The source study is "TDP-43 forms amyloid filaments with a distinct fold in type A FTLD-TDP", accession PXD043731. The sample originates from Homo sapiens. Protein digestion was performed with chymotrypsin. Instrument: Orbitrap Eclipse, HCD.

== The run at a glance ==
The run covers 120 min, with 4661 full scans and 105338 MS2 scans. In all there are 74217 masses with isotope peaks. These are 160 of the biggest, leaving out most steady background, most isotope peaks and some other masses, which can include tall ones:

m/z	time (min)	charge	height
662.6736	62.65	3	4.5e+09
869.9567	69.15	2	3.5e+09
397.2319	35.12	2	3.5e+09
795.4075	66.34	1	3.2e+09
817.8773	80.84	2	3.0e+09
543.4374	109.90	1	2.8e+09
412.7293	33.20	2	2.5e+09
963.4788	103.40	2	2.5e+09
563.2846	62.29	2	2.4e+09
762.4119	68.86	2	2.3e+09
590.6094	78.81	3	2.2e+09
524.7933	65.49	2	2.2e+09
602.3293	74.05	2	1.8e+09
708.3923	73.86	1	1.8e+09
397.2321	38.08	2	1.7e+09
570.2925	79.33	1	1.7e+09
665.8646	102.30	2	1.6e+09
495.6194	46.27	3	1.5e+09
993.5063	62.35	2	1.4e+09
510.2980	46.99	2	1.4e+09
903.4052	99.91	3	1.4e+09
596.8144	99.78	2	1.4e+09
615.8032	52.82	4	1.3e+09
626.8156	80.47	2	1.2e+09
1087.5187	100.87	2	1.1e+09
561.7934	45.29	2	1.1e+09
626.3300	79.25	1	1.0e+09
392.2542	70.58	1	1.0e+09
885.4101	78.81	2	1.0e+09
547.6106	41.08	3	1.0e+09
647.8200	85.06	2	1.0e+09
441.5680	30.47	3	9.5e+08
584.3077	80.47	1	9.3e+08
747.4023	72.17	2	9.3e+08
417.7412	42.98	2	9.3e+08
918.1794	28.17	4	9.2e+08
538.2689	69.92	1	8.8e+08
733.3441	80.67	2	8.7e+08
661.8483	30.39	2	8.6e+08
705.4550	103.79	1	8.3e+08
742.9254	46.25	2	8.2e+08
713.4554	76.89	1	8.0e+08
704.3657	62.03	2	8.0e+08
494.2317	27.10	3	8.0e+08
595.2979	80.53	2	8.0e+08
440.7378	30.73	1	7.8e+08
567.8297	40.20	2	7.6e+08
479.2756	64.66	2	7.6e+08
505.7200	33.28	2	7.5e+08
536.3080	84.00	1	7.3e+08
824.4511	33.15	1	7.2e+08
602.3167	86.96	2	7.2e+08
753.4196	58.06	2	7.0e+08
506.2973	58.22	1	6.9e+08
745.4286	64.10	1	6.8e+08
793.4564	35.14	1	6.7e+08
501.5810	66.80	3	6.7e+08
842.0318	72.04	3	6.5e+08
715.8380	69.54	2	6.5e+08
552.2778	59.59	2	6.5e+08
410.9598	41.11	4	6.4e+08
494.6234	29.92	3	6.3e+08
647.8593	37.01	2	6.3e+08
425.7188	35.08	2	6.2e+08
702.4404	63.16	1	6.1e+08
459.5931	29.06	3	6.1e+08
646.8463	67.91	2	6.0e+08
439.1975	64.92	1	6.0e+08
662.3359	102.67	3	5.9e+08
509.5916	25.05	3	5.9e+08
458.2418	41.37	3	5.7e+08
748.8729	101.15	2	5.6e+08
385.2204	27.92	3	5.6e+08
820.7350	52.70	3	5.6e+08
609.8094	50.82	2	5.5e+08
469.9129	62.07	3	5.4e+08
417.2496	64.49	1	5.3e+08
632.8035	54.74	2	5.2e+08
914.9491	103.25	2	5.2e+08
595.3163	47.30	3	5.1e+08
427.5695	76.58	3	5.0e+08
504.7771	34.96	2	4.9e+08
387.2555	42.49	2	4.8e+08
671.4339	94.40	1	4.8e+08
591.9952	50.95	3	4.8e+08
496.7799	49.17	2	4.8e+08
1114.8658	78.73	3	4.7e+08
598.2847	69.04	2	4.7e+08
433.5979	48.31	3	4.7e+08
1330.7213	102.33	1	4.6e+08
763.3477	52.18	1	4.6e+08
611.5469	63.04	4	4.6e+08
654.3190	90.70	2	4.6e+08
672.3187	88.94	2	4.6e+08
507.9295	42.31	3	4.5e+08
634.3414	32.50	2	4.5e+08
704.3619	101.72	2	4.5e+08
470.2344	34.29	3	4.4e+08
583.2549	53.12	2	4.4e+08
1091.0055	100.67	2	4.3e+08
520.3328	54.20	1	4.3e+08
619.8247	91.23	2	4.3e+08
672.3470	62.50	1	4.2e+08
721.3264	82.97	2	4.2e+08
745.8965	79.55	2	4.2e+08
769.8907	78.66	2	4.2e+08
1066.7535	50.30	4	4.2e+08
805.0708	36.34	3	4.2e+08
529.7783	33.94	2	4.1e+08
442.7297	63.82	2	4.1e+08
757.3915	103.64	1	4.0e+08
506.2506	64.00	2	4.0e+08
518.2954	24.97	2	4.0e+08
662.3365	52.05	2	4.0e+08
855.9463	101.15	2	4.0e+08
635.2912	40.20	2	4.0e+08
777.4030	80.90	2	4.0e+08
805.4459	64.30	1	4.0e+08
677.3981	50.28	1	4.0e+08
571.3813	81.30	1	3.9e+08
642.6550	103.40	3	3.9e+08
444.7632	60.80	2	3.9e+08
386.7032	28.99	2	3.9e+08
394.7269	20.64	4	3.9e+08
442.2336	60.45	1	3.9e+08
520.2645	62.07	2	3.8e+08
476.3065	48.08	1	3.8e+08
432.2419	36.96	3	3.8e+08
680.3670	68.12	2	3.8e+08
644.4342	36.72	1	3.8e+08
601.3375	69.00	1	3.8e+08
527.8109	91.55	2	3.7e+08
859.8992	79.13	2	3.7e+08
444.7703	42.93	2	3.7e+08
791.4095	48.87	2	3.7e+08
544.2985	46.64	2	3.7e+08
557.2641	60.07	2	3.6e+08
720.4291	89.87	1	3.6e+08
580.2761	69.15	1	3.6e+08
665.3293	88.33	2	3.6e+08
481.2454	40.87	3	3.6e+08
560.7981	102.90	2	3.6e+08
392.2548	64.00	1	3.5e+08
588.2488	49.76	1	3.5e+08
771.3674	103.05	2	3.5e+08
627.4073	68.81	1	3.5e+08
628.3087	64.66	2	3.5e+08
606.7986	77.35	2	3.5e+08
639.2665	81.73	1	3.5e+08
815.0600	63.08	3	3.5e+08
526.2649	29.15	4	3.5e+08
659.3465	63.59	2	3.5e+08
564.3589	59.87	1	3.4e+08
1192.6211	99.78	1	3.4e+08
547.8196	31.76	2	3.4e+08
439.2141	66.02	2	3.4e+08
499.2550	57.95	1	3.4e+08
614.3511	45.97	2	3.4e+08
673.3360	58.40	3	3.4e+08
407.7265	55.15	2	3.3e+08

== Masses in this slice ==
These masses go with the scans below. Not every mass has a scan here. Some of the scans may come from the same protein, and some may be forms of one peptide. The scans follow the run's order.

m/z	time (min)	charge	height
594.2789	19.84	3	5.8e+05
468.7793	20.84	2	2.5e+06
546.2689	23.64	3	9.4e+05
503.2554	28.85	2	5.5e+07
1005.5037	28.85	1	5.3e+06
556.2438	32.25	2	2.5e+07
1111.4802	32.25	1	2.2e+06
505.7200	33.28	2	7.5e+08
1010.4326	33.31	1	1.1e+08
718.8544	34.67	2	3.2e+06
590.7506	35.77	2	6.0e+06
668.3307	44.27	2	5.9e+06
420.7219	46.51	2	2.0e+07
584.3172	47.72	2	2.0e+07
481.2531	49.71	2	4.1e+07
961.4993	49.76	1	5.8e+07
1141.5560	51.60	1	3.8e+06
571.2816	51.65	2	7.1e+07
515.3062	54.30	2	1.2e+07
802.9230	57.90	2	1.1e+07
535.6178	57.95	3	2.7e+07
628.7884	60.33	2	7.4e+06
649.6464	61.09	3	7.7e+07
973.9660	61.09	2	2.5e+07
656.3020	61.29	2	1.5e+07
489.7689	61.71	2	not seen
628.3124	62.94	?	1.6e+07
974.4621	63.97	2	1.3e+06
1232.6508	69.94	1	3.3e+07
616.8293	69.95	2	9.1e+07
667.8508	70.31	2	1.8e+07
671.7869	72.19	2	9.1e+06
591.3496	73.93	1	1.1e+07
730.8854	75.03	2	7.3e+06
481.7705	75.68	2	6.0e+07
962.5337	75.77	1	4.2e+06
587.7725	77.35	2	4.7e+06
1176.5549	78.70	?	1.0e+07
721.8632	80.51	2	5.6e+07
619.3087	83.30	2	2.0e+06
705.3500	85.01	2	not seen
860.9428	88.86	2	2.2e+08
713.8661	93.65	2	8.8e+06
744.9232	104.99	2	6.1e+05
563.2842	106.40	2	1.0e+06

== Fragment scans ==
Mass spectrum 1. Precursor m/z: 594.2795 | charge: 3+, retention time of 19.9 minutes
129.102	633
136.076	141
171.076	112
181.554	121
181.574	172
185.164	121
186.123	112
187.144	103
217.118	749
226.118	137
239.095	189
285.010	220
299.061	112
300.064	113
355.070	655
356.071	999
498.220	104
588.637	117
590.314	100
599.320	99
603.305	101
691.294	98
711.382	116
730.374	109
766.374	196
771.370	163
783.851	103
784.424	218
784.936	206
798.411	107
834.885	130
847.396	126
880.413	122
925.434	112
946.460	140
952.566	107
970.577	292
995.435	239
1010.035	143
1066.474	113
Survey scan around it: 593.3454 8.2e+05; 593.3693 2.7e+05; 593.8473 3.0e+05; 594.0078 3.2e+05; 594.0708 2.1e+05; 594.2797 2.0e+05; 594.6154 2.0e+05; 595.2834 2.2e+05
ID: ITGKEDAAN[Deamidated]NYARGHY [0.85]
From: Tubulin alpha-1B chain (TUBA1B, P68363) (or a close relative)
Peak annotations: {"y8": 995.435, "y6": 766.374, "immonium Y": 136.076, "y7": 880.413, "y9": 1066.474, "y8^2": 498.220, "a2": 187.144, "y14^2": 783.851, "y5": 603.305, "y12^2": 691.294}

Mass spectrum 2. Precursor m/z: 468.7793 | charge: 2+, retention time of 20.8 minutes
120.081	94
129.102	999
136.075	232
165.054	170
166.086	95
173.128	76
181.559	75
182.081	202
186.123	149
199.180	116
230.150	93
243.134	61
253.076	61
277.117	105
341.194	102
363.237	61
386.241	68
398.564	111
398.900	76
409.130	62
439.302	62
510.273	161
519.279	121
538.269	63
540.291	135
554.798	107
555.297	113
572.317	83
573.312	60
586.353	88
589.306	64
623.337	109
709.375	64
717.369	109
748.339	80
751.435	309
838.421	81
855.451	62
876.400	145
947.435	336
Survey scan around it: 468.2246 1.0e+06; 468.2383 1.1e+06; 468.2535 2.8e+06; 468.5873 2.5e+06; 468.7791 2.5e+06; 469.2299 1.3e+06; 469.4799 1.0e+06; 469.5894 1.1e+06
ID: GKKSKLEF [0.90]
From: Tubulin alpha-1B chain (TUBA1B, P68363) (or a close relative)
Peak annotations: {"y6": 751.435, "b2": 186.123, "y4-17": 519.279, "y5": 623.337, "y2-18": 277.117, "y1": 166.086, "immonium F": 120.081, "b7^2": 386.241}

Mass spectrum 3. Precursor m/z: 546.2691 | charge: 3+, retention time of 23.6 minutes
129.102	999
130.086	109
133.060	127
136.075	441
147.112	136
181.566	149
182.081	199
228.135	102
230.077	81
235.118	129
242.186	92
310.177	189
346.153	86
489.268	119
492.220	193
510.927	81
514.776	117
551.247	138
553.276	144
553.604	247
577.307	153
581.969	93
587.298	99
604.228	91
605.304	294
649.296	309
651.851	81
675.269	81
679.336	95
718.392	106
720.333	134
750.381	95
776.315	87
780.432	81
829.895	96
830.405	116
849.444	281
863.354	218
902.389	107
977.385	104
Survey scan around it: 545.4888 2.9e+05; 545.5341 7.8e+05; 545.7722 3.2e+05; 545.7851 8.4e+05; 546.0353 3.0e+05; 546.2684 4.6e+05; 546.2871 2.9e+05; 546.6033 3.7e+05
ID: HPEQLITGKEDAANN [0.90]
From: Tubulin alpha-1B chain (TUBA1B, P68363) (or a close relative)
Peak annotations: {"b5": 605.304, "b4": 492.220, "a5": 577.307, "b2": 235.118, "y1": 133.060, "y9-17": 902.389, "b6": 718.392, "b5-18": 587.298, "y14^2": 750.381, "b3-18": 346.153, "y2-17": 230.077}

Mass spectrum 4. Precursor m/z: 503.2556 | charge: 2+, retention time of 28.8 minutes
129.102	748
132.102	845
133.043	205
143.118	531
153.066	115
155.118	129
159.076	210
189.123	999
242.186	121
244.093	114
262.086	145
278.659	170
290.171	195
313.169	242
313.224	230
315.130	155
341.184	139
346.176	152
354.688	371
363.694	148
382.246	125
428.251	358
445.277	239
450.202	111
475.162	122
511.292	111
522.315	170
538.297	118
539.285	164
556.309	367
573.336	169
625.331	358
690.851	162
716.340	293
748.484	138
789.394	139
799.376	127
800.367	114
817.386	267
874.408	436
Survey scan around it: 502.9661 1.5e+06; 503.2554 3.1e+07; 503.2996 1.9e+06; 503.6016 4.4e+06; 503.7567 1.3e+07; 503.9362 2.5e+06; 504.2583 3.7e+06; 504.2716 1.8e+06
ID: KLADQC[Carbamidomethyl]TGL [0.99]
From: Tubulin alpha-1B chain (TUBA1B, P68363) (or a close relative)
Peak annotations: {"y2": 189.123, "y1": 132.102, "b8": 874.408, "b5": 556.309, "b4": 428.251, "b6": 716.340, "b7": 817.386, "b3": 313.224, "internal TG": 159.076, "immonium C(cam)": 133.043, "y3": 290.171, "b5^2": 278.659, "b5-17": 539.285, "internal ADQ": 315.130, "internal C[Carbamidomethyl]T": 262.086, "a7": 789.394, "b7-18": 799.376, "internal ADQC[Carbamidomethyl]": 475.162, "b2": 242.186, "b5-18": 538.297, "internal DQ": 244.093, "b7-17": 800.367, "y4": 450.202}

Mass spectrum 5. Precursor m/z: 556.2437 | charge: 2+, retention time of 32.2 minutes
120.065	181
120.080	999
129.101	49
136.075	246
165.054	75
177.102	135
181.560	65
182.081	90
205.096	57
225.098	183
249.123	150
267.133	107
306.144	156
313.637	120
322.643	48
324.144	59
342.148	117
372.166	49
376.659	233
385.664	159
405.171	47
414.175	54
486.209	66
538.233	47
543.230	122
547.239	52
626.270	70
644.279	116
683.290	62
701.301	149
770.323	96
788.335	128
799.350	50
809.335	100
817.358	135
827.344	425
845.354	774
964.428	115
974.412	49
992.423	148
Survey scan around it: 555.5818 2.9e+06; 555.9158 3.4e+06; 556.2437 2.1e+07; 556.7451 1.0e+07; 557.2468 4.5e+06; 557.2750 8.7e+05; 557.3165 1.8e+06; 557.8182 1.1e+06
ID: HSFGGGTGSGFT [0.99]
From: Tubulin alpha-1B chain (TUBA1B, P68363) (or a close relative)
Peak annotations: {"immonium F": 120.080, "b10": 845.354, "b10-18": 827.344, "b2": 225.098, "y1": 120.065, "b9-18^2": 385.664, "y3-18": 306.144, "y2-18": 249.123, "b8": 701.301, "b11": 992.423, "internal FG-28": 177.102, "a10": 817.358, "b9": 788.335, "b6": 543.230, "b7-18^2": 313.637, "b8-18^2": 342.148, "b7": 644.279, "a11": 964.428, "y2": 267.133, "b9-18": 770.323, "y7": 626.270, "b5": 486.209, "y8": 683.290, "internal FG": 205.096, "b10-18^2": 414.175, "precursor-18^2": 547.239, "y11": 974.412, "b3": 372.166, "b7^2": 322.643}

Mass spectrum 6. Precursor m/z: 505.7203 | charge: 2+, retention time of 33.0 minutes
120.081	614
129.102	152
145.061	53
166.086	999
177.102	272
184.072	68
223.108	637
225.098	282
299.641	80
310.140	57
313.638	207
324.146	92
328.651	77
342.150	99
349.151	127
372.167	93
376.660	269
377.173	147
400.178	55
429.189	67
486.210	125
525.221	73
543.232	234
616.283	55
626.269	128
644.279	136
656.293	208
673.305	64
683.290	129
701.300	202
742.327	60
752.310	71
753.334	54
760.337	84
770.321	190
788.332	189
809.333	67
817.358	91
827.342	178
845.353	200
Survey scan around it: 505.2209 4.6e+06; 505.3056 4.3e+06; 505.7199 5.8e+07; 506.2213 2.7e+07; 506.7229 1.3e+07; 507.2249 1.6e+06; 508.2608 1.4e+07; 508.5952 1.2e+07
Against scan 5, this peptide measures about 101.05 Da lighter. Recurring here: that scan's b2, b3, b5, b6, b7, b8, b9 and b10. Moved by the same mass: scan 5's y2 to 166.086 (y1 here).
ID: HSFGGGTGSGF [0.99]
From: Tubulin alpha-1B chain (TUBA1B, P68363) (or a close relative)
Peak annotations: {"y1": 166.086, "y2": 223.108, "immonium F": 120.081, "b2": 225.098, "b6": 543.232, "b7-18^2": 313.638, "b8": 701.300, "b10": 845.353, "b9-18": 770.321, "b9": 788.332, "b10-18": 827.342, "b7": 644.279, "b8-18": 683.290, "b7-18": 626.269, "y4-18": 349.151, "b5": 486.210, "b8-18^2": 342.150, "b3": 372.167, "a10": 817.358, "a9": 760.337, "b4": 429.189, "a8": 673.305, "y3": 310.140, "a7": 616.283, "internal GS": 145.061}

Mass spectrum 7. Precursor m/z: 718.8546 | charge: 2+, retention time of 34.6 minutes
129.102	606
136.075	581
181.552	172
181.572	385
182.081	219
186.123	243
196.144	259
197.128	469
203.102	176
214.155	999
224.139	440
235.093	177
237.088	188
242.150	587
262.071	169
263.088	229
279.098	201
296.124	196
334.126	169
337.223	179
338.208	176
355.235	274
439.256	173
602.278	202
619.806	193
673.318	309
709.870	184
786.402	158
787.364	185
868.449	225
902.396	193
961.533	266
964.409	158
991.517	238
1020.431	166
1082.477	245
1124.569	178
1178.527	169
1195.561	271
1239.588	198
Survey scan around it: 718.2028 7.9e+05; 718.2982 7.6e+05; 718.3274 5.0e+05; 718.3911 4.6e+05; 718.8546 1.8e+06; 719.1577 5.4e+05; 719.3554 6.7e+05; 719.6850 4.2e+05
ID: QLITGKEDAANNY [0.90]
From: Tubulin alpha-1B chain (TUBA1B, P68363) (or a close relative)
Peak annotations: {"a2": 214.155, "b2": 242.150, "immonium Y": 136.075, "b2-18": 224.139, "b3": 355.235, "y11": 1195.561, "y10": 1082.477, "internal GK": 186.123, "b8-17": 868.449, "y1": 182.081, "y2-17": 279.098, "y2": 296.124, "b12-17^2": 619.806, "b3-18": 337.223, "b11-17": 1124.569, "b3-17": 338.208, "b4-17": 439.256, "y11-17": 1178.527, "y9-17": 964.409}

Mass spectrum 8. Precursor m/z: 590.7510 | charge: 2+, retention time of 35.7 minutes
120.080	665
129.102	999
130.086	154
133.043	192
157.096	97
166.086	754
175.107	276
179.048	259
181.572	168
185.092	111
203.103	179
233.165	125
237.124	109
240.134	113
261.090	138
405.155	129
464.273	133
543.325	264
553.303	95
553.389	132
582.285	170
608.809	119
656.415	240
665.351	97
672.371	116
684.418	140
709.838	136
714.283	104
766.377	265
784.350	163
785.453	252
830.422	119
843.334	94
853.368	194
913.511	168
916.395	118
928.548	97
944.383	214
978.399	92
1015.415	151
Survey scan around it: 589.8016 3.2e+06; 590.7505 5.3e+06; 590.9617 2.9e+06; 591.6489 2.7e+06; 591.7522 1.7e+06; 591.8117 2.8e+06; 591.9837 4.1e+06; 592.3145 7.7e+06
ID: TTLEHSDC[Carbamidomethyl]AF [0.99]
From: Tubulin alpha-1B chain (TUBA1B, P68363) (or a close relative)
Peak annotations: {"y1": 166.086, "immonium F": 120.080, "a2": 175.107, "b8": 944.383, "immonium C(cam)": 133.043, "b2": 203.103, "b5": 582.285, "b7": 784.350, "b9": 1015.415, "b2-18": 185.092, "y2": 237.124, "y8": 978.399}

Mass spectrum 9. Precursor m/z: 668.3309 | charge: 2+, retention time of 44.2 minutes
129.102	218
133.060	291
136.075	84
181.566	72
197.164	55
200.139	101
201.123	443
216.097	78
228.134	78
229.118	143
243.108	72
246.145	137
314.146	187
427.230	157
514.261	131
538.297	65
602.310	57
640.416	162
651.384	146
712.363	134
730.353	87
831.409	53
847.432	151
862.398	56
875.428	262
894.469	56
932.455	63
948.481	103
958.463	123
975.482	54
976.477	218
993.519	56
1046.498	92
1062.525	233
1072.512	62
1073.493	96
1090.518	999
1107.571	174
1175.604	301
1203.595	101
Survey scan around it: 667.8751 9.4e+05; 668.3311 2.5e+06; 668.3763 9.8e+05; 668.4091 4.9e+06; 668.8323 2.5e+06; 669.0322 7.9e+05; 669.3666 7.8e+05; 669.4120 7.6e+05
ID: DIERPTYTNLN [0.99]
From: Tubulin alpha-1B chain (TUBA1B, P68363) (or a close relative)
Peak annotations: {"b9": 1090.518, "a2": 201.123, "a10": 1175.604, "y1": 133.060, "b7": 875.428, "a9": 1062.525, "b8": 976.477, "a7": 847.432, "b2": 229.118, "y2": 246.145, "b6": 712.363, "b4": 514.261, "b8-18": 958.463, "a8": 948.481, "b10": 1203.595, "b9-17": 1073.493, "immonium Y": 136.075, "internal TN": 216.097, "y2-18": 228.134, "b9-18": 1072.512, "b10^2": 602.310}

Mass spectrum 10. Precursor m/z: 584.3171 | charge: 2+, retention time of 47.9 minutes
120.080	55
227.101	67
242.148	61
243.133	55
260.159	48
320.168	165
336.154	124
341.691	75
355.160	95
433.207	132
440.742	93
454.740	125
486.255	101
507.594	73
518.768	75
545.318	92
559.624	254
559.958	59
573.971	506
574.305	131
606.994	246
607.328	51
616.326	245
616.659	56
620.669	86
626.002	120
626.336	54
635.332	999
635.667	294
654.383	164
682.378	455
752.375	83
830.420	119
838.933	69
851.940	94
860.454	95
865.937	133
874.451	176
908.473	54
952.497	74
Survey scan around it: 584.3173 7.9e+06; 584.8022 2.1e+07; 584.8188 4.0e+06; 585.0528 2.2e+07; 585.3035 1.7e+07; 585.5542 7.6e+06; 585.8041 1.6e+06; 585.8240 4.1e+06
ID: RQLFHPEQL [0.75]; or RQIFHPEQL [0.25]
From: Tubulin alpha-1B chain (TUBA1B, P68363) (or a close relative)
Peak annotations for the leading candidate: {"b5": 682.378, "a5": 654.383, "b7^2": 454.740, "y4": 486.255, "internal PEQ": 355.160, "b4": 545.318, "y6-18": 752.375, "b8^2": 518.768, "b5^2": 341.691, "y2-18": 242.148, "immonium F": 120.080, "y2-17": 243.133, "b7": 908.473, "y2": 260.159}

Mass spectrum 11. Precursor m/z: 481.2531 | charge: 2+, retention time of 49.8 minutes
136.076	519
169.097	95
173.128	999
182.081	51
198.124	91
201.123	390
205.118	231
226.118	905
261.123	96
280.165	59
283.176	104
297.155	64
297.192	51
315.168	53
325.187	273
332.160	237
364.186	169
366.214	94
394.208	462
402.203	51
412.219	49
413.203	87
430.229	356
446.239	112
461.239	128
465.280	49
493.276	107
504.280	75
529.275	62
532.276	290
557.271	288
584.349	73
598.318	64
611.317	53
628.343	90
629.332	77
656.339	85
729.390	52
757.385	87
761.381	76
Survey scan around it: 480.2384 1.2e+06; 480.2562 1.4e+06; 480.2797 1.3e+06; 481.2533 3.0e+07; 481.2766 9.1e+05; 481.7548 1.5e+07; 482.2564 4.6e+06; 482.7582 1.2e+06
ID: SIYPAPQVS [0.99]
From: Tubulin alpha-1B chain (TUBA1B, P68363) (or a close relative)
Peak annotations: {"a2": 173.128, "internal PQ": 226.118, "immonium Y": 136.076, "internal PAPQ": 394.208, "b2": 201.123, "y4": 430.229, "b5": 532.276, "internal PQV": 325.187, "internal YPA": 332.160, "y2": 205.118, "b3": 364.186, "b4": 461.239, "internal PAPQV": 493.276, "internal YP": 261.123, "internal PA": 169.097, "internal PQ-28": 198.124, "y4-17": 413.203, "b7": 757.385, "b6": 629.332, "y7": 761.381, "a5": 504.280, "internal APQ": 297.155, "y6": 598.318, "b6-18": 611.317, "y3-18": 315.168, "a7": 729.390, "y4-18": 412.219}

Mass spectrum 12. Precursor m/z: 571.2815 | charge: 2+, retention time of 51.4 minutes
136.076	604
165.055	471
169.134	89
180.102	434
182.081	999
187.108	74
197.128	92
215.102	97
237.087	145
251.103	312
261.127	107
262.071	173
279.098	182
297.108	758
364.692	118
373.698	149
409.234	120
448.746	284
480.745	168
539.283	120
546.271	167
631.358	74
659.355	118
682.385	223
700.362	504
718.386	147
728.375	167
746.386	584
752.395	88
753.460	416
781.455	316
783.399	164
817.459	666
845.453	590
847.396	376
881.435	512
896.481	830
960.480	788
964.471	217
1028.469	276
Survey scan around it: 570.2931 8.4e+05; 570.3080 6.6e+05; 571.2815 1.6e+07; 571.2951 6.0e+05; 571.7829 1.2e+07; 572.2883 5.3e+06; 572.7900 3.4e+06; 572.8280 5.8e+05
ID: LM[Oxidation]ERLSVDY [0.99]
From: Tubulin alpha-1B chain (TUBA1B, P68363) (or a close relative)
Peak annotations: {"y1": 182.081, "b8-64": 896.481, "b8": 960.480, "y2": 297.108, "a7": 817.459, "immonium Y": 136.076, "b7": 845.453, "b6": 746.386, "y7": 881.435, "b7-64": 781.455, "y8": 1028.469, "b6-64": 682.385, "y8-64": 964.471, "y2-18": 279.098, "b8^2": 480.745, "b4": 546.271, "b6-18": 728.375, "b6^2": 373.698, "precursor-64^2": 539.283, "b5": 659.355, "b6-18^2": 364.692, "b2": 261.127, "internal VD": 215.102, "b2-64": 197.128, "y6": 752.395, "internal SV": 187.108, "a5": 631.358}

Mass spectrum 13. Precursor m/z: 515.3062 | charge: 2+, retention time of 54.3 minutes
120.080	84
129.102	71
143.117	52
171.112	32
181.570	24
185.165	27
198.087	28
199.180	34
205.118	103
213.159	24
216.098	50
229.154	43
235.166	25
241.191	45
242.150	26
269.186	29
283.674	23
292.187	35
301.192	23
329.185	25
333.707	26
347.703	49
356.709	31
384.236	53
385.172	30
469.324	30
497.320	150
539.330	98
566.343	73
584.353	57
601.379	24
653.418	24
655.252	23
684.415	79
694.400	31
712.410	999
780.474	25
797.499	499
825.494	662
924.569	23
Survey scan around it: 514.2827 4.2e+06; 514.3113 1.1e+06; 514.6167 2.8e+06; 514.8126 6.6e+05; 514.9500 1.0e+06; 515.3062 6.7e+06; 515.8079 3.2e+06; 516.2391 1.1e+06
ID: NRLISQIVS [0.99]
From: Tubulin alpha-1B chain (TUBA1B, P68363) (or a close relative)
Peak annotations: {"b6": 712.410, "b7": 825.494, "a7": 797.499, "b4": 497.320, "y2": 205.118, "a6": 684.415, "b5-18": 566.343, "b5": 584.353, "b3": 384.236, "internal SQ": 216.098, "b6-18^2": 347.703, "b6-18": 694.400, "b6^2": 356.709, "a4": 469.324, "internal SQ-18": 198.087, "internal IV-28": 185.165, "internal QI": 242.150, "internal IV": 213.159, "b5-18^2": 283.674, "b8": 924.569}

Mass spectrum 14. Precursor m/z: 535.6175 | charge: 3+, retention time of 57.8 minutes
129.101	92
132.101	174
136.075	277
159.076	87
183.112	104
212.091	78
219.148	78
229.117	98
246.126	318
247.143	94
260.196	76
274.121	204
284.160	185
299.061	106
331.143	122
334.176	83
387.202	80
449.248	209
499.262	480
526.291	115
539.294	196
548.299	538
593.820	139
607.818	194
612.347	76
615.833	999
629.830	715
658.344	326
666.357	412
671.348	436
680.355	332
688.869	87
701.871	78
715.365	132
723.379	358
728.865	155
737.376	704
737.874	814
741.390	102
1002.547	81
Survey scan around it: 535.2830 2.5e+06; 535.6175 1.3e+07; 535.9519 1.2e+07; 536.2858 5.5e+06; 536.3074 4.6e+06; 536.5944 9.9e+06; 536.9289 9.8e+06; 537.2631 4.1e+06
ID: RNLDIERPTYTNL [0.99]
From: Tubulin alpha-1B chain (TUBA1B, P68363) (or a close relative)
Peak annotations: {"b12^2 isotope": 737.874, "b10^2": 629.830, "b12^2": 737.376, "b9^2": 548.299, "b4": 499.262, "b11-18^2": 671.348, "b6-18": 723.379, "b11^2": 680.355, "immonium Y": 136.075, "b7^2": 449.248, "b9-18^2": 539.294, "y1": 132.101, "b12-17^2": 728.865, "b6": 741.390, "y2-17": 229.117, "b5": 612.347}

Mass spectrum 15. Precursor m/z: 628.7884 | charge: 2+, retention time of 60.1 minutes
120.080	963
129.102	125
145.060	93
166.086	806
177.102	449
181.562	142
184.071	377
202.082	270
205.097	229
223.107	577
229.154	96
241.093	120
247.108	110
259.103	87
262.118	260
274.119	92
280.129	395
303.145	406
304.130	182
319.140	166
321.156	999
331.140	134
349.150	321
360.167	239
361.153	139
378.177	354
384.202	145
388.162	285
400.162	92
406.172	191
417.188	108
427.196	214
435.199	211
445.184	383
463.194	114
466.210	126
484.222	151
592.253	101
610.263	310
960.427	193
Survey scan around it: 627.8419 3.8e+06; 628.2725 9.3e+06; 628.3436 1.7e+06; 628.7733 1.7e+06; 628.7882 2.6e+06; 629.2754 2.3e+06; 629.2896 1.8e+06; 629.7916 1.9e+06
ID: VFHSFGGGTGSGF [0.90]
From: Tubulin alpha-1B chain (TUBA1B, P68363) (or a close relative)
Peak annotations: {"immonium F": 120.080, "y1": 166.086, "y2": 223.107, "internal GSG-18": 184.071, "y4-18": 349.150, "internal GSG": 202.082, "internal FGG": 262.118, "y2-18": 205.097, "internal FGGG": 319.140, "b3": 384.202}

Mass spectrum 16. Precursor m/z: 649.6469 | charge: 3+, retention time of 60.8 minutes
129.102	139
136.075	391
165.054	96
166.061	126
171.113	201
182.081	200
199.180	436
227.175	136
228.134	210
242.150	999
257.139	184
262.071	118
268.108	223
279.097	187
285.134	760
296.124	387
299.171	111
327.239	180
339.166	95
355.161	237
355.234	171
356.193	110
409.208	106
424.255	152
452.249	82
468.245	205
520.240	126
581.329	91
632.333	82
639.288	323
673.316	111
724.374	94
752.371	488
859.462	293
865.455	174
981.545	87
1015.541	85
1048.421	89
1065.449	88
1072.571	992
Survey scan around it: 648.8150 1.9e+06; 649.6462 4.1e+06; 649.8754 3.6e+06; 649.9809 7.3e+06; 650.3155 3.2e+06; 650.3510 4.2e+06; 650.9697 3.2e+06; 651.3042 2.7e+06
Against scan 7, this peptide measures about 510.22 Da heavier. Recurring here: that scan's y1 and y2. Shifted by that mass: scan 7's b2 to 752.371 (b6 here), b3 to 865.455 (b7 here).
ID: FHPEQLITGKEDAANNY [0.90]
From: Tubulin alpha-1B chain (TUBA1B, P68363) (or a close relative)
Peak annotations: {"b2": 285.134, "b6": 752.371, "immonium Y": 136.075, "y2": 296.124, "b5": 639.288, "internal PEQ": 355.161, "internal PEQL": 468.245, "y1": 182.081, "y2-17": 279.097, "a2": 257.139, "b7": 865.455, "internal QLI": 355.234, "a6": 724.374, "internal PEQLI": 581.329, "y10-17": 1065.449}

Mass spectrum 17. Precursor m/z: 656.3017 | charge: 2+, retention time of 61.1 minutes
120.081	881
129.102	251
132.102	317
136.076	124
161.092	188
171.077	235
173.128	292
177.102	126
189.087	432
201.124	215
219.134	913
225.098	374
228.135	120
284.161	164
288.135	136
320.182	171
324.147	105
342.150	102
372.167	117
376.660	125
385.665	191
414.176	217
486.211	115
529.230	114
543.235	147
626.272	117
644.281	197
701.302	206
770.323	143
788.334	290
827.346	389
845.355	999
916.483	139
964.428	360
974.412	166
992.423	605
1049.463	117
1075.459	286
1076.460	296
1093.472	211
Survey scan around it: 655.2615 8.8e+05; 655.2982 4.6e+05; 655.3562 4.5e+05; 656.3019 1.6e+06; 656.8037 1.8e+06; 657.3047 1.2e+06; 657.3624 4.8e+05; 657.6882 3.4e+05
Compared with scan 5, this peptide measures about 200.12 Da heavier. Recurring here: scan 5's b3, b5, b6, b7, b8, b9, b10 and b11. Moved by the same mass: that scan's y1 to 320.182 (y3 here).
ID: HSFGGGTGSGFTSL [0.99]
From: Tubulin alpha-1B chain (TUBA1B, P68363) (or a close relative)
Peak annotations: {"b10": 845.355, "y2": 219.134, "immonium F": 120.081, "b11": 992.423, "internal TS": 189.087, "b10-18": 827.346, "b2": 225.098, "a11": 964.428, "y1": 132.102, "b12-18 isotope": 1076.460, "b9": 788.334, "b12-18": 1075.459, "internal TS-18": 171.077, "b10-18^2": 414.176, "y2-18": 201.124, "b12": 1093.472, "b8": 701.302, "b7": 644.281, "b9-18^2": 385.665, "internal TS-28": 161.092, "y3": 320.182, "b11-18": 974.412, "b6": 543.235, "b9-18": 770.323, "b3": 372.167, "b7-18": 626.272, "b5": 486.211, "b8-18^2": 342.150}

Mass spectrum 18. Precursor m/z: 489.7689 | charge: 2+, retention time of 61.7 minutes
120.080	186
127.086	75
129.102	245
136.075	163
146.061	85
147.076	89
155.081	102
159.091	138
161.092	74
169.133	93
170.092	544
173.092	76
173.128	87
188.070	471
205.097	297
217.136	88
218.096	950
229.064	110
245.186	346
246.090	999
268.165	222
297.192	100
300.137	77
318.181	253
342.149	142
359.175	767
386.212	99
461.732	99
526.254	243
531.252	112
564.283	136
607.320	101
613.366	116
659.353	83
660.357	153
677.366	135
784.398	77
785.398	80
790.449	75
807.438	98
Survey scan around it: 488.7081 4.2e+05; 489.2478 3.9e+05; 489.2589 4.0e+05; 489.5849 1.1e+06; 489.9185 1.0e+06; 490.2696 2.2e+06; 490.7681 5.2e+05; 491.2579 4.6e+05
ID: TSLLM[Oxidation]ERL [0.90]
From: Tubulin alpha-1B chain (TUBA1B, P68363) (or a close relative)
Peak annotations: {"y4": 564.283, "y5": 677.366, "y5-64": 613.366, "y5-18": 659.353, "y6": 790.449, "a2": 161.092}

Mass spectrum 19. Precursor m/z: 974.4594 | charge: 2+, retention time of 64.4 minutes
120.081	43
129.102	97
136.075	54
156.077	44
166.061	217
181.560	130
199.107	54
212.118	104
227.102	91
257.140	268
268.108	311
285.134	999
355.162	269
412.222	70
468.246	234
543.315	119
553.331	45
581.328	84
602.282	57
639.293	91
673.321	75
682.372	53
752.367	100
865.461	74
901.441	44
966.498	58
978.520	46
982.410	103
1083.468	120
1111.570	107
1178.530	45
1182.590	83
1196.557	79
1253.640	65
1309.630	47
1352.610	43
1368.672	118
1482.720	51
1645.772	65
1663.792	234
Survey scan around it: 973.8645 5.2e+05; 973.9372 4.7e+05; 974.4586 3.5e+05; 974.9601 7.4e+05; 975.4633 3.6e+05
Relative to scan 16, this peptide measures about 0.99 Da heavier. Recurring here: scan 16's b2, b5, b6 and b7.
ID: FHPEQLITGKEDAANN[Deamidated]Y [0.55]; or FHPEQLITGKEDAAN[Deamidated]NY [0.25]
From: Tubulin alpha-1B chain (TUBA1B, P68363) (or a close relative)
Peak annotations for the leading candidate: {"b2": 285.134, "internal PEQ": 355.162, "a2": 257.140, "y15": 1663.792, "internal PEQL": 468.246, "y10": 1083.468, "y9": 982.410, "b6": 752.367, "b5": 639.293, "internal PE": 227.102, "internal PEQLI": 581.328, "y11": 1196.557, "b7": 865.461, "y15-18": 1645.772, "b8": 966.498, "internal PE-28": 199.107, "immonium Y": 136.075, "y12": 1309.630, "y11-18": 1178.530, "immonium F": 120.081}

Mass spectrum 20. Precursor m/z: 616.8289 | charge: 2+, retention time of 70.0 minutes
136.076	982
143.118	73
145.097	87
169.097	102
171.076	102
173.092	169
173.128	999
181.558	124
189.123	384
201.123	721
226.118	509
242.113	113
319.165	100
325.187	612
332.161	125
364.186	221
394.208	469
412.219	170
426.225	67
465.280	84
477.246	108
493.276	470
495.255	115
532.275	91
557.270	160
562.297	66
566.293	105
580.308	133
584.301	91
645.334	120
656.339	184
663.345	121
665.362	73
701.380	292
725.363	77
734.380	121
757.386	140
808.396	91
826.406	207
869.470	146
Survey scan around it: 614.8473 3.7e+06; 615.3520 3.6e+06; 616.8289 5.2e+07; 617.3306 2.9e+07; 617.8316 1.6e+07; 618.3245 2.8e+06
Relative to scan 11, this peptide measures about 271.15 Da heavier. The peaks in common include scan 11's b2, b3, b5 and b7. Moved by the same mass: that scan's y4 to 701.380 (y7 here), y6 to 869.470 (y9 here).
ID: SIYPAPQVSTAV [0.85]
From: Tubulin alpha-1B chain (TUBA1B, P68363) (or a close relative)
Peak annotations: {"a2": 173.128, "immonium Y": 136.076, "b2": 201.123, "internal PQV": 325.187, "internal PQ": 226.118, "internal PAPQV": 493.276, "internal PAPQ": 394.208, "y2": 189.123, "y7": 701.380, "b3": 364.186, "internal PQVS": 412.219, "internal TA": 173.092, "y9": 869.470, "b7": 757.386, "internal PAPQVS": 580.308, "internal YPA": 332.161, "internal PA": 169.097, "b5": 532.275, "internal PQVSTA": 584.301, "internal TA-28": 145.097}

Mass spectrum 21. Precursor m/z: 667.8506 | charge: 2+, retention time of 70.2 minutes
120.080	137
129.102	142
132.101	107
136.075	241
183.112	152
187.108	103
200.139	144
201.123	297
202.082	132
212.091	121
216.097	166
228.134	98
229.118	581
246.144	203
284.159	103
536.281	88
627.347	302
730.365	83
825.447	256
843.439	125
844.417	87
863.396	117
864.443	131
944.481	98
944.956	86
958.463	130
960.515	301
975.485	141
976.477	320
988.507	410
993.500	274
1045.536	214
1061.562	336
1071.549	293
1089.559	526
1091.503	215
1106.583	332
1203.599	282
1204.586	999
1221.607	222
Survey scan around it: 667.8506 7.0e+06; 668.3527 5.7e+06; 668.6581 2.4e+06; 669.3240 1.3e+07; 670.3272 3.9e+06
ID: LDIERPTYTNL [0.99]
From: Tubulin alpha-1B chain (TUBA1B, P68363) (or a close relative)
Peak annotations: {"y10-17": 1204.586, "b2": 229.118, "b9": 1089.559, "b8": 988.507, "a9": 1061.562, "y9": 1106.583, "y8-17": 976.477, "b5": 627.347, "a8": 960.515, "a2": 201.123, "b9-18": 1071.549, "b10": 1203.599, "y8": 993.500, "b7": 825.447, "immonium Y": 136.075, "y10": 1221.607, "y2": 246.144, "internal TN": 216.097, "y8-18": 975.485, "y1": 132.101, "y2-18": 228.134, "b9-18^2": 536.281}

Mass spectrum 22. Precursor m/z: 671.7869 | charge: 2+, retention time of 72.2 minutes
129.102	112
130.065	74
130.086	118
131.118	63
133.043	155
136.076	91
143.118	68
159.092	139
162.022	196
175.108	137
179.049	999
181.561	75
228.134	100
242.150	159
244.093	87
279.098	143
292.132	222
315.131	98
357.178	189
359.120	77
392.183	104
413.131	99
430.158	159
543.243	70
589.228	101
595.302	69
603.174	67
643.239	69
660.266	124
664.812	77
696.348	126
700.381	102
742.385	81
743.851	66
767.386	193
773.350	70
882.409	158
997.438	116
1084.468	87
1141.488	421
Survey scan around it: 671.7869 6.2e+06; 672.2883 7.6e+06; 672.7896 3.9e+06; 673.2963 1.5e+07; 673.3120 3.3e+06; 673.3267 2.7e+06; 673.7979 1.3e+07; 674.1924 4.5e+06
ID: MVDNEAIYDIC[Carbamidomethyl] [0.99]
From: Tubulin alpha-1B chain (TUBA1B, P68363) (or a close relative)
Peak annotations: {"y1": 179.049, "y2": 292.132, "internal DNEA": 430.158, "immonium C(cam)": 133.043, "b6": 660.266, "y8": 997.438, "internal IYD": 392.183, "b5": 589.228, "internal NEA": 315.131, "immonium Y": 136.076, "internal DNE": 359.120, "b7": 773.350, "b6-17": 643.239}

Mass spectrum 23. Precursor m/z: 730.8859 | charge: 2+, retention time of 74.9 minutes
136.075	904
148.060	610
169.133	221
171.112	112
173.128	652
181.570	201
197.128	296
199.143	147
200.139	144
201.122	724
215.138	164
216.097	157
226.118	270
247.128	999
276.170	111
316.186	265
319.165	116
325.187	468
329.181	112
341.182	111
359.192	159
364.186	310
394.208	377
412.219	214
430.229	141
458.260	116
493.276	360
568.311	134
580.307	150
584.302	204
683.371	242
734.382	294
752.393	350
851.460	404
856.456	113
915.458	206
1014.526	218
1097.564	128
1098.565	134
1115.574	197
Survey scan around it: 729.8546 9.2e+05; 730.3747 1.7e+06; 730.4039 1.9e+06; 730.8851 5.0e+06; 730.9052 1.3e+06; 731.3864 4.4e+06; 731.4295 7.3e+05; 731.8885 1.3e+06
ID: SIYPAPQVSTAVVE [0.90]
From: Tubulin alpha-1B chain (TUBA1B, P68363) (or a close relative)
Peak annotations: {"y2": 247.128, "immonium Y": 136.075, "b2": 201.122, "a2": 173.128, "y1": 148.060, "internal PQV": 325.187, "internal PAPQ": 394.208, "internal PAPQV": 493.276, "b3": 364.186, "internal PQ": 226.118, "internal PQVS": 412.219, "internal PQVSTA": 584.302, "b11": 1115.574, "internal VSTA": 359.192, "internal PAPQVS": 580.307, "internal VV": 199.143, "b8": 856.456, "internal AV": 171.112}

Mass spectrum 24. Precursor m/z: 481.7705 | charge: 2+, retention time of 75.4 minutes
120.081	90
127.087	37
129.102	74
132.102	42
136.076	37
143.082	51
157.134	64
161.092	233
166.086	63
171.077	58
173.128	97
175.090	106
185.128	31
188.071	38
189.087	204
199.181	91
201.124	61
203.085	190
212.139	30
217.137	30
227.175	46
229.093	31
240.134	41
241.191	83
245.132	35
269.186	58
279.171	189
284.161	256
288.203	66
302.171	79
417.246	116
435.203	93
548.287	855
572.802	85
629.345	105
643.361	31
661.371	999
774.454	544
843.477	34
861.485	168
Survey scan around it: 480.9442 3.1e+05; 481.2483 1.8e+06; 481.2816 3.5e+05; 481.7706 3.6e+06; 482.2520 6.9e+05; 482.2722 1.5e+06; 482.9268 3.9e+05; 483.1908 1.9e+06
Against scan 18, the neutral mass is about 16.00 Da lighter. Moved by the same mass: that scan's y4 to 548.287, y5 to 661.371, y6 to 774.454.
ID: TSLLMERL [0.99]
From: Tubulin alpha-1B chain (TUBA1B, P68363) (or a close relative)
Peak annotations: {"y5": 661.371, "y4": 548.287, "y6": 774.454, "b3-18": 284.161, "a2": 161.092, "b2": 189.087, "y7": 861.485, "y3": 417.246, "internal SL-28": 173.128, "internal LL-28": 199.181, "b3": 302.171, "y2": 288.203, "internal SL": 201.124, "b2-18": 171.077, "internal LL": 227.175, "y1": 132.102, "internal LM": 245.132, "y7-18": 843.477, "y5-18": 643.361, "internal LM-28": 217.137}

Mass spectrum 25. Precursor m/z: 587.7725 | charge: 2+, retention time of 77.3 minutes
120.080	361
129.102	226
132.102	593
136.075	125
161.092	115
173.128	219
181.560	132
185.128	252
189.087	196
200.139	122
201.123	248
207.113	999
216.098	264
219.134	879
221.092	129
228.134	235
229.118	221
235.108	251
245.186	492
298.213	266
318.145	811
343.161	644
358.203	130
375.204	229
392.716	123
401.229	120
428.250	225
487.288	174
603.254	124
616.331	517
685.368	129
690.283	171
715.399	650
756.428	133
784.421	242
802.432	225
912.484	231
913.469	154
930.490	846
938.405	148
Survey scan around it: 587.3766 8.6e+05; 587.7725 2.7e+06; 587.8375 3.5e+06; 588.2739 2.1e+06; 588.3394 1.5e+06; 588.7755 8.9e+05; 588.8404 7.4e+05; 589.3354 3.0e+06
Compared with scan 17, this peptide measures about 137.06 Da lighter. Recurring here: scan 17's y1 and y2. Moved by the same mass: that scan's b3 to 235.108 (b2 here).
ID: SFGGGTGSGFTSL [0.90]
From: Tubulin alpha-1B chain (TUBA1B, P68363) (or a close relative)
Peak annotations: {"a2": 207.113, "y2": 219.134, "y1": 132.102, "immonium F": 120.080, "internal GGT": 216.098, "b2": 235.108, "y2-18": 201.123, "b9-18": 690.283, "b11-18": 938.405}

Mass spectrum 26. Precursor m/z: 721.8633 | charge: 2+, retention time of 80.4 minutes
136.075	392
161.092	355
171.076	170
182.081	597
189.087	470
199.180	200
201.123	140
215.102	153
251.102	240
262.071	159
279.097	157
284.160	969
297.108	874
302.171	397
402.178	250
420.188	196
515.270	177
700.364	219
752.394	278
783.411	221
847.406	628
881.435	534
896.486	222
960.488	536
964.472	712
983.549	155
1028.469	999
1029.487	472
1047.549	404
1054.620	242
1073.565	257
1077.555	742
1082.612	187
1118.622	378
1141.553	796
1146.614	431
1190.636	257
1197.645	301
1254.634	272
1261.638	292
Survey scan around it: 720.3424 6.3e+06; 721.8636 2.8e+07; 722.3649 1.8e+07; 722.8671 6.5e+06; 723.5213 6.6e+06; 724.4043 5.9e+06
Compared with scan 12, the neutral mass is about 301.16 Da heavier. The peaks in common include that scan's y1, y2, y6, y7 and y8. Moved by the same mass: scan 12's b6 to 1047.549 (b9 here), b7 to 1146.614 (b10 here), b8 to 1261.638 (b11 here).
ID: TSLLM[Oxidation]ERLSVDY [0.99]
From: Tubulin alpha-1B chain (TUBA1B, P68363) (or a close relative)
Peak annotations: {"y8": 1028.469, "b3-18": 284.160, "y2": 297.108, "y9": 1141.553, "y9-64": 1077.555, "y8-64": 964.472, "y1": 182.081, "y7": 881.435, "b2": 189.087, "b10": 1146.614, "b9": 1047.549, "b3": 302.171, "immonium Y": 136.075, "a10": 1118.622, "a2": 161.092, "b11-64": 1197.645, "b11": 1261.638, "y6": 752.394, "y10": 1254.634, "y10-64": 1190.636, "b10-64": 1082.612, "b9-18^2": 515.270, "b2-18": 171.076, "y2-18": 279.097, "b9-64": 983.549, "internal VD": 215.102, "internal SL": 201.123}

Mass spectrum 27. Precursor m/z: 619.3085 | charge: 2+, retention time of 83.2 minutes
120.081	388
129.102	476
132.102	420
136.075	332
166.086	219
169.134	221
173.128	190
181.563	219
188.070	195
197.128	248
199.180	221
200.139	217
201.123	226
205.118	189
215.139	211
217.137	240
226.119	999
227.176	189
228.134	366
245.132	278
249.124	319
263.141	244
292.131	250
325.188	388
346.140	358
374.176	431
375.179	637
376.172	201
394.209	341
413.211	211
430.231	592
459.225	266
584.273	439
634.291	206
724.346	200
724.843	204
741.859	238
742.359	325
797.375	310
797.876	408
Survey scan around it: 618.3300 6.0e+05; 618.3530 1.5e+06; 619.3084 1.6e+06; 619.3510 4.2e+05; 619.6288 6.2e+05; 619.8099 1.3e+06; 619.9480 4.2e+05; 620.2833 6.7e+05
ID: EFSIYPAPQVS [0.60]
From: Tubulin alpha-1B chain (TUBA1B, P68363) (or a close relative), if the peptide is right
Peak annotations: {"y4": 430.231, "immonium F": 120.081, "internal PQV": 325.188, "b3-18": 346.140, "internal PAPQ": 394.209, "immonium Y": 136.075, "a2": 249.124, "b4-18": 459.225, "y4-17": 413.211, "y2": 205.118}

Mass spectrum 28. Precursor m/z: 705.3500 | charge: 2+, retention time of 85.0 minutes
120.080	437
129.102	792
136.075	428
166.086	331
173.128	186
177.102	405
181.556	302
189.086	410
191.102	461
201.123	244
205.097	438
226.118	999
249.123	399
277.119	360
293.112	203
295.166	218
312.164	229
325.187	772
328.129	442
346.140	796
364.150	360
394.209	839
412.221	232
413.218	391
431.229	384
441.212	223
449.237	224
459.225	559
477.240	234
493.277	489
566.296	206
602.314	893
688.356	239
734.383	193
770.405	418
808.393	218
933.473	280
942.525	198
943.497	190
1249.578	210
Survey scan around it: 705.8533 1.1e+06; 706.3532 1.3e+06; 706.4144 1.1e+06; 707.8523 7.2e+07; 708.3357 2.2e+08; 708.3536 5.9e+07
ID: EFSIYPAPQVSTA [0.99]
From: Tubulin alpha-1B chain (TUBA1B, P68363) (or a close relative)
Peak annotations: {"y6": 602.314, "internal PAPQ": 394.209, "b3-18": 346.140, "internal PQV": 325.187, "b4-18": 459.225, "internal PAPQV": 493.277, "y2": 191.102, "immonium F": 120.080, "immonium Y": 136.075, "y8": 770.405, "a2": 249.123, "b2": 277.119, "b3": 364.150, "y9": 933.473, "b4": 477.240, "internal PQVS": 412.221, "a4": 449.237, "b7": 808.393}

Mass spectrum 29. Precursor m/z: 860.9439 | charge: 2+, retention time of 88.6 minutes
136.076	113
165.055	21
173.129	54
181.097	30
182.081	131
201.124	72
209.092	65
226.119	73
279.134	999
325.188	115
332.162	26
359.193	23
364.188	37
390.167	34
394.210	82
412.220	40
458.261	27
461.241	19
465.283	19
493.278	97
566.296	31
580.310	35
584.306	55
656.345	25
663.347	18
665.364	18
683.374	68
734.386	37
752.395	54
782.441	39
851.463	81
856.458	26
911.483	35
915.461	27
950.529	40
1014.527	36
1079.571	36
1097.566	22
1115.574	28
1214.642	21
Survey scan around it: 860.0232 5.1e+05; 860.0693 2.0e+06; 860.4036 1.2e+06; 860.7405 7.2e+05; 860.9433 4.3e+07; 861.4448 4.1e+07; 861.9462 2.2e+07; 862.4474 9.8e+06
Relative to scan 23, the neutral mass is about 260.12 Da heavier. Recurring here: that scan's b2, b3, b8 and b11.
ID: SIYPAPQVSTAVVEPY [0.99]
From: Tubulin alpha-1B chain (TUBA1B, P68363) (or a close relative)
Peak annotations: {"y2": 279.134, "y1": 182.081, "internal PQV": 325.188, "immonium Y": 136.076, "internal PAPQV": 493.278, "internal PAPQ": 394.210, "internal PQ": 226.119, "b2": 201.124, "internal PQVSTA": 584.306, "a2": 173.129, "internal PQVS": 412.220, "b3": 364.188, "internal PAPQVS": 580.310, "y3-18": 390.167, "b11": 1115.574, "internal YPA": 332.162, "b8": 856.458, "internal VSTA": 359.193, "b11-18": 1097.566, "b12": 1214.642, "b4": 461.241}

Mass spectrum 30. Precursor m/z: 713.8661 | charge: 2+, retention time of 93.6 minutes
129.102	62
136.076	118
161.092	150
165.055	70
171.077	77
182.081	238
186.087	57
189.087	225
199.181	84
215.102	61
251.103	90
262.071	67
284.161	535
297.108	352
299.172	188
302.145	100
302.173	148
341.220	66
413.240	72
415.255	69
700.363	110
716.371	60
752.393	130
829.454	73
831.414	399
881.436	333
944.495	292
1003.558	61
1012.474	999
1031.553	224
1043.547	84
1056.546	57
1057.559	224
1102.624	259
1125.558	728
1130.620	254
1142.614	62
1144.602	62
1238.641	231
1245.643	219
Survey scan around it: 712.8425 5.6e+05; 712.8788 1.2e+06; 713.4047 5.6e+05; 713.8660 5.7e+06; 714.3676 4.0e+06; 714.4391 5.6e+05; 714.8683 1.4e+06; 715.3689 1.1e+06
Compared with scan 26, the neutral mass is about 15.99 Da lighter. Shared peaks include scan 26's b2, b3, y1, y2, y6 and y7. Shifted by that mass: that scan's b9 to 1031.553, b10 to 1130.620, b11 to 1245.643, y8 to 1012.474, y9 to 1125.558.
ID: TSLLMERLSVDY [0.99]
From: Tubulin alpha-1B chain (TUBA1B, P68363) (or a close relative)
Peak annotations: {"y8": 1012.474, "y9": 1125.558, "b3-18": 284.161, "y2": 297.108, "y7": 881.436, "a10": 1102.624, "b10": 1130.620, "y1": 182.081, "y10": 1238.641, "b2": 189.087, "b9": 1031.553, "b11": 1245.643, "a2": 161.092, "b3": 302.173, "y6": 752.393, "immonium Y": 136.076, "b2-18": 171.077, "b4": 415.255, "internal VD": 215.102, "a9": 1003.558}

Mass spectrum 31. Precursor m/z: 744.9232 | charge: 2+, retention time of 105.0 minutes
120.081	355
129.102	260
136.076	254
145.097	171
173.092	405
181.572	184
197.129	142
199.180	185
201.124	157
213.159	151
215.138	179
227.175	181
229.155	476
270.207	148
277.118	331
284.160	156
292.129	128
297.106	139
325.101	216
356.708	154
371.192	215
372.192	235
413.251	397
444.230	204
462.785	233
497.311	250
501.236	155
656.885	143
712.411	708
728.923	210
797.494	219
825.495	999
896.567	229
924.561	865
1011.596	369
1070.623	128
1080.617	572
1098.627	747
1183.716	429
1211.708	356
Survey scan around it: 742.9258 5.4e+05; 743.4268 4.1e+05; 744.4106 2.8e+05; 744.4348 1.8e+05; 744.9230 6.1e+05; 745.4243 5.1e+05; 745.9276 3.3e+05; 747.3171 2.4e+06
Against scan 13, this peptide measures about 459.23 Da heavier. Recurring here: that scan's b6, b7 and b8.
ID: NRLISQIVSSITAS [0.99]
From: Tubulin alpha-1B chain (TUBA1B, P68363) (or a close relative)
Peak annotations: {"b7": 825.495, "b8": 924.561, "b10": 1098.627, "b6": 712.411, "b10-18": 1080.617, "a11": 1183.716, "internal TA": 173.092, "b7^2": 413.251, "b9": 1011.596, "b11": 1211.708, "b8^2": 462.785, "a8": 896.567, "a7": 797.494, "internal LI-28": 199.180, "internal LI": 227.175, "internal IT": 215.138, "internal TA-28": 145.097, "internal IS": 201.124, "internal IV": 213.159, "b12^2": 656.885, "internal IT-18": 197.129}

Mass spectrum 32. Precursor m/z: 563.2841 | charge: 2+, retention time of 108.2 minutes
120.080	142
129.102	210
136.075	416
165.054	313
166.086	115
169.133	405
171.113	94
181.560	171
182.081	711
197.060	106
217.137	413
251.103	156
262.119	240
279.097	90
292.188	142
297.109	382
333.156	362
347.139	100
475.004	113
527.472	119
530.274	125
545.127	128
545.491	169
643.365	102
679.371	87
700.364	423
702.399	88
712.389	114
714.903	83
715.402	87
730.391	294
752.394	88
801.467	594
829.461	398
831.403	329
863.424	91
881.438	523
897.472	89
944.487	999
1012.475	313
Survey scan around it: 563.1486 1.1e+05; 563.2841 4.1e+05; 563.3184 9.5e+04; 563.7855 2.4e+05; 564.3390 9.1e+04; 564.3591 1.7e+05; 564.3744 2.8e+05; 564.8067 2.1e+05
Against scan 12, the neutral mass is about 15.99 Da lighter. Shared peaks include scan 12's y1, y2, y6 and y7. Moved by the same mass: that scan's b4 to 530.274, b5 to 643.365, b6 to 730.391, b7 to 829.461, b8 to 944.487.
ID: LMERLSVDY [0.99]
From: Tubulin alpha-1B chain (TUBA1B, P68363) (or a close relative)
Peak annotations: {"b8": 944.487, "y1": 182.081, "a7": 801.467, "y7": 881.438, "immonium Y": 136.075, "a2": 217.137, "b7": 829.461, "y2": 297.109, "y8": 1012.475, "b6": 730.391, "b4": 530.274, "b6-18": 712.389, "b5": 643.365, "y7-18": 863.424, "y2-18": 279.097, "y6": 752.394, "a6": 702.399}

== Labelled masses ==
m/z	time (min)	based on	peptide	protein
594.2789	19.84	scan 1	ITGKEDAAN[Deamidated]NYARGHY	TUBA1B (or a close relative)
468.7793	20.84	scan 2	GKKSKLEF	TUBA1B (or a close relative)
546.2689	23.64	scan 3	HPEQLITGKEDAANN	TUBA1B (or a close relative)
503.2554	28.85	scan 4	KLADQC[Carbamidomethyl]TGL	TUBA1B (or a close relative)
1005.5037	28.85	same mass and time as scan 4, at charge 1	KLADQC[Carbamidomethyl]TGL	TUBA1B (or a close relative)
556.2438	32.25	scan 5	HSFGGGTGSGFT	TUBA1B (or a close relative)
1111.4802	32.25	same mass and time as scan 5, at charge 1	HSFGGGTGSGFT	TUBA1B (or a close relative)
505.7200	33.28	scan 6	HSFGGGTGSGF	TUBA1B (or a close relative)
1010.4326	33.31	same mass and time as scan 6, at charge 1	HSFGGGTGSGF	TUBA1B (or a close relative)
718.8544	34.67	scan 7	QLITGKEDAANNY	TUBA1B (or a close relative)
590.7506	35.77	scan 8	TTLEHSDC[Carbamidomethyl]AF	TUBA1B (or a close relative)
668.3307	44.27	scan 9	DIERPTYTNLN	TUBA1B (or a close relative)
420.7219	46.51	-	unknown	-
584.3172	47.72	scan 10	RQLFHPEQL (I or L uncertain)	TUBA1B (or a close relative)
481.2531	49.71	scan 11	SIYPAPQVS	TUBA1B (or a close relative)
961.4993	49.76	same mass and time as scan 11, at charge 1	SIYPAPQVS	TUBA1B (or a close relative)
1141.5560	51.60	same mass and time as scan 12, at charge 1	LM[Oxidation]ERLSVDY	TUBA1B (or a close relative)
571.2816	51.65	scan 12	LM[Oxidation]ERLSVDY	TUBA1B (or a close relative)
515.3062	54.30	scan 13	NRLISQIVS	TUBA1B (or a close relative)
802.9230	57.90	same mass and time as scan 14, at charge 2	RNLDIERPTYTNL	TUBA1B (or a close relative)
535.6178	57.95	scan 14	RNLDIERPTYTNL	TUBA1B (or a close relative)
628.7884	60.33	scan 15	VFHSFGGGTGSGF	TUBA1B (or a close relative)
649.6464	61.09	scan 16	FHPEQLITGKEDAANNY	TUBA1B (or a close relative)
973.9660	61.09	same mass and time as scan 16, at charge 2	FHPEQLITGKEDAANNY	TUBA1B (or a close relative)
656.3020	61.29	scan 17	HSFGGGTGSGFTSL	TUBA1B (or a close relative)
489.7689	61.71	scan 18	TSLLM[Oxidation]ERL	TUBA1B (or a close relative)
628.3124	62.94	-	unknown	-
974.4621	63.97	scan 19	FHPEQLITGKEDAANN[Deamidated]Y (site uncertain)	TUBA1B (or a close relative)
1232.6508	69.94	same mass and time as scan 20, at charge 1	SIYPAPQVSTAV	TUBA1B (or a close relative)
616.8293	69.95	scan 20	SIYPAPQVSTAV	TUBA1B (or a close relative)
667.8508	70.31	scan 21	LDIERPTYTNL	TUBA1B (or a close relative)
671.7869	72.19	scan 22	MVDNEAIYDIC[Carbamidomethyl]	TUBA1B (or a close relative)
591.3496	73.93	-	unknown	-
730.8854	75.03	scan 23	SIYPAPQVSTAVVE	TUBA1B (or a close relative)
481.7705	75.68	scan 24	TSLLMERL	TUBA1B (or a close relative)
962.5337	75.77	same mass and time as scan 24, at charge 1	TSLLMERL	TUBA1B (or a close relative)
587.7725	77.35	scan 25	SFGGGTGSGFTSL	TUBA1B (or a close relative)
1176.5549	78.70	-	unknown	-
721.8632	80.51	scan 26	TSLLM[Oxidation]ERLSVDY	TUBA1B (or a close relative)
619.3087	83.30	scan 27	EFSIYPAPQVS (uncertain)	TUBA1B (or a close relative), if the peptide is right
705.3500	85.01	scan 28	EFSIYPAPQVSTA	TUBA1B (or a close relative)
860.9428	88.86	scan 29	SIYPAPQVSTAVVEPY	TUBA1B (or a close relative)
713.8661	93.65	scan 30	TSLLMERLSVDY	TUBA1B (or a close relative)
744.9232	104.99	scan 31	NRLISQIVSSITAS	TUBA1B (or a close relative)
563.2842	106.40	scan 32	LMERLSVDY	TUBA1B (or a close relative)

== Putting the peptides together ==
- Scans 1, 2, 3, 4, 5, 6, 7, 8, 9, 10, 11, 12, 13, 14, 15, 16, 17, 18, 19, 20, 21, 22, 23, 24, 25, 26, 28, 29, 30, 31 and 32: 27 peptides of Tubulin alpha-1B chain (TUBA1B, P68363). These scans cover residues 84-108, 124-132, 137-185, 193-213 and 215-241 of its 451 residues. Each could also come from a close relative. Scan 27 may belong here too.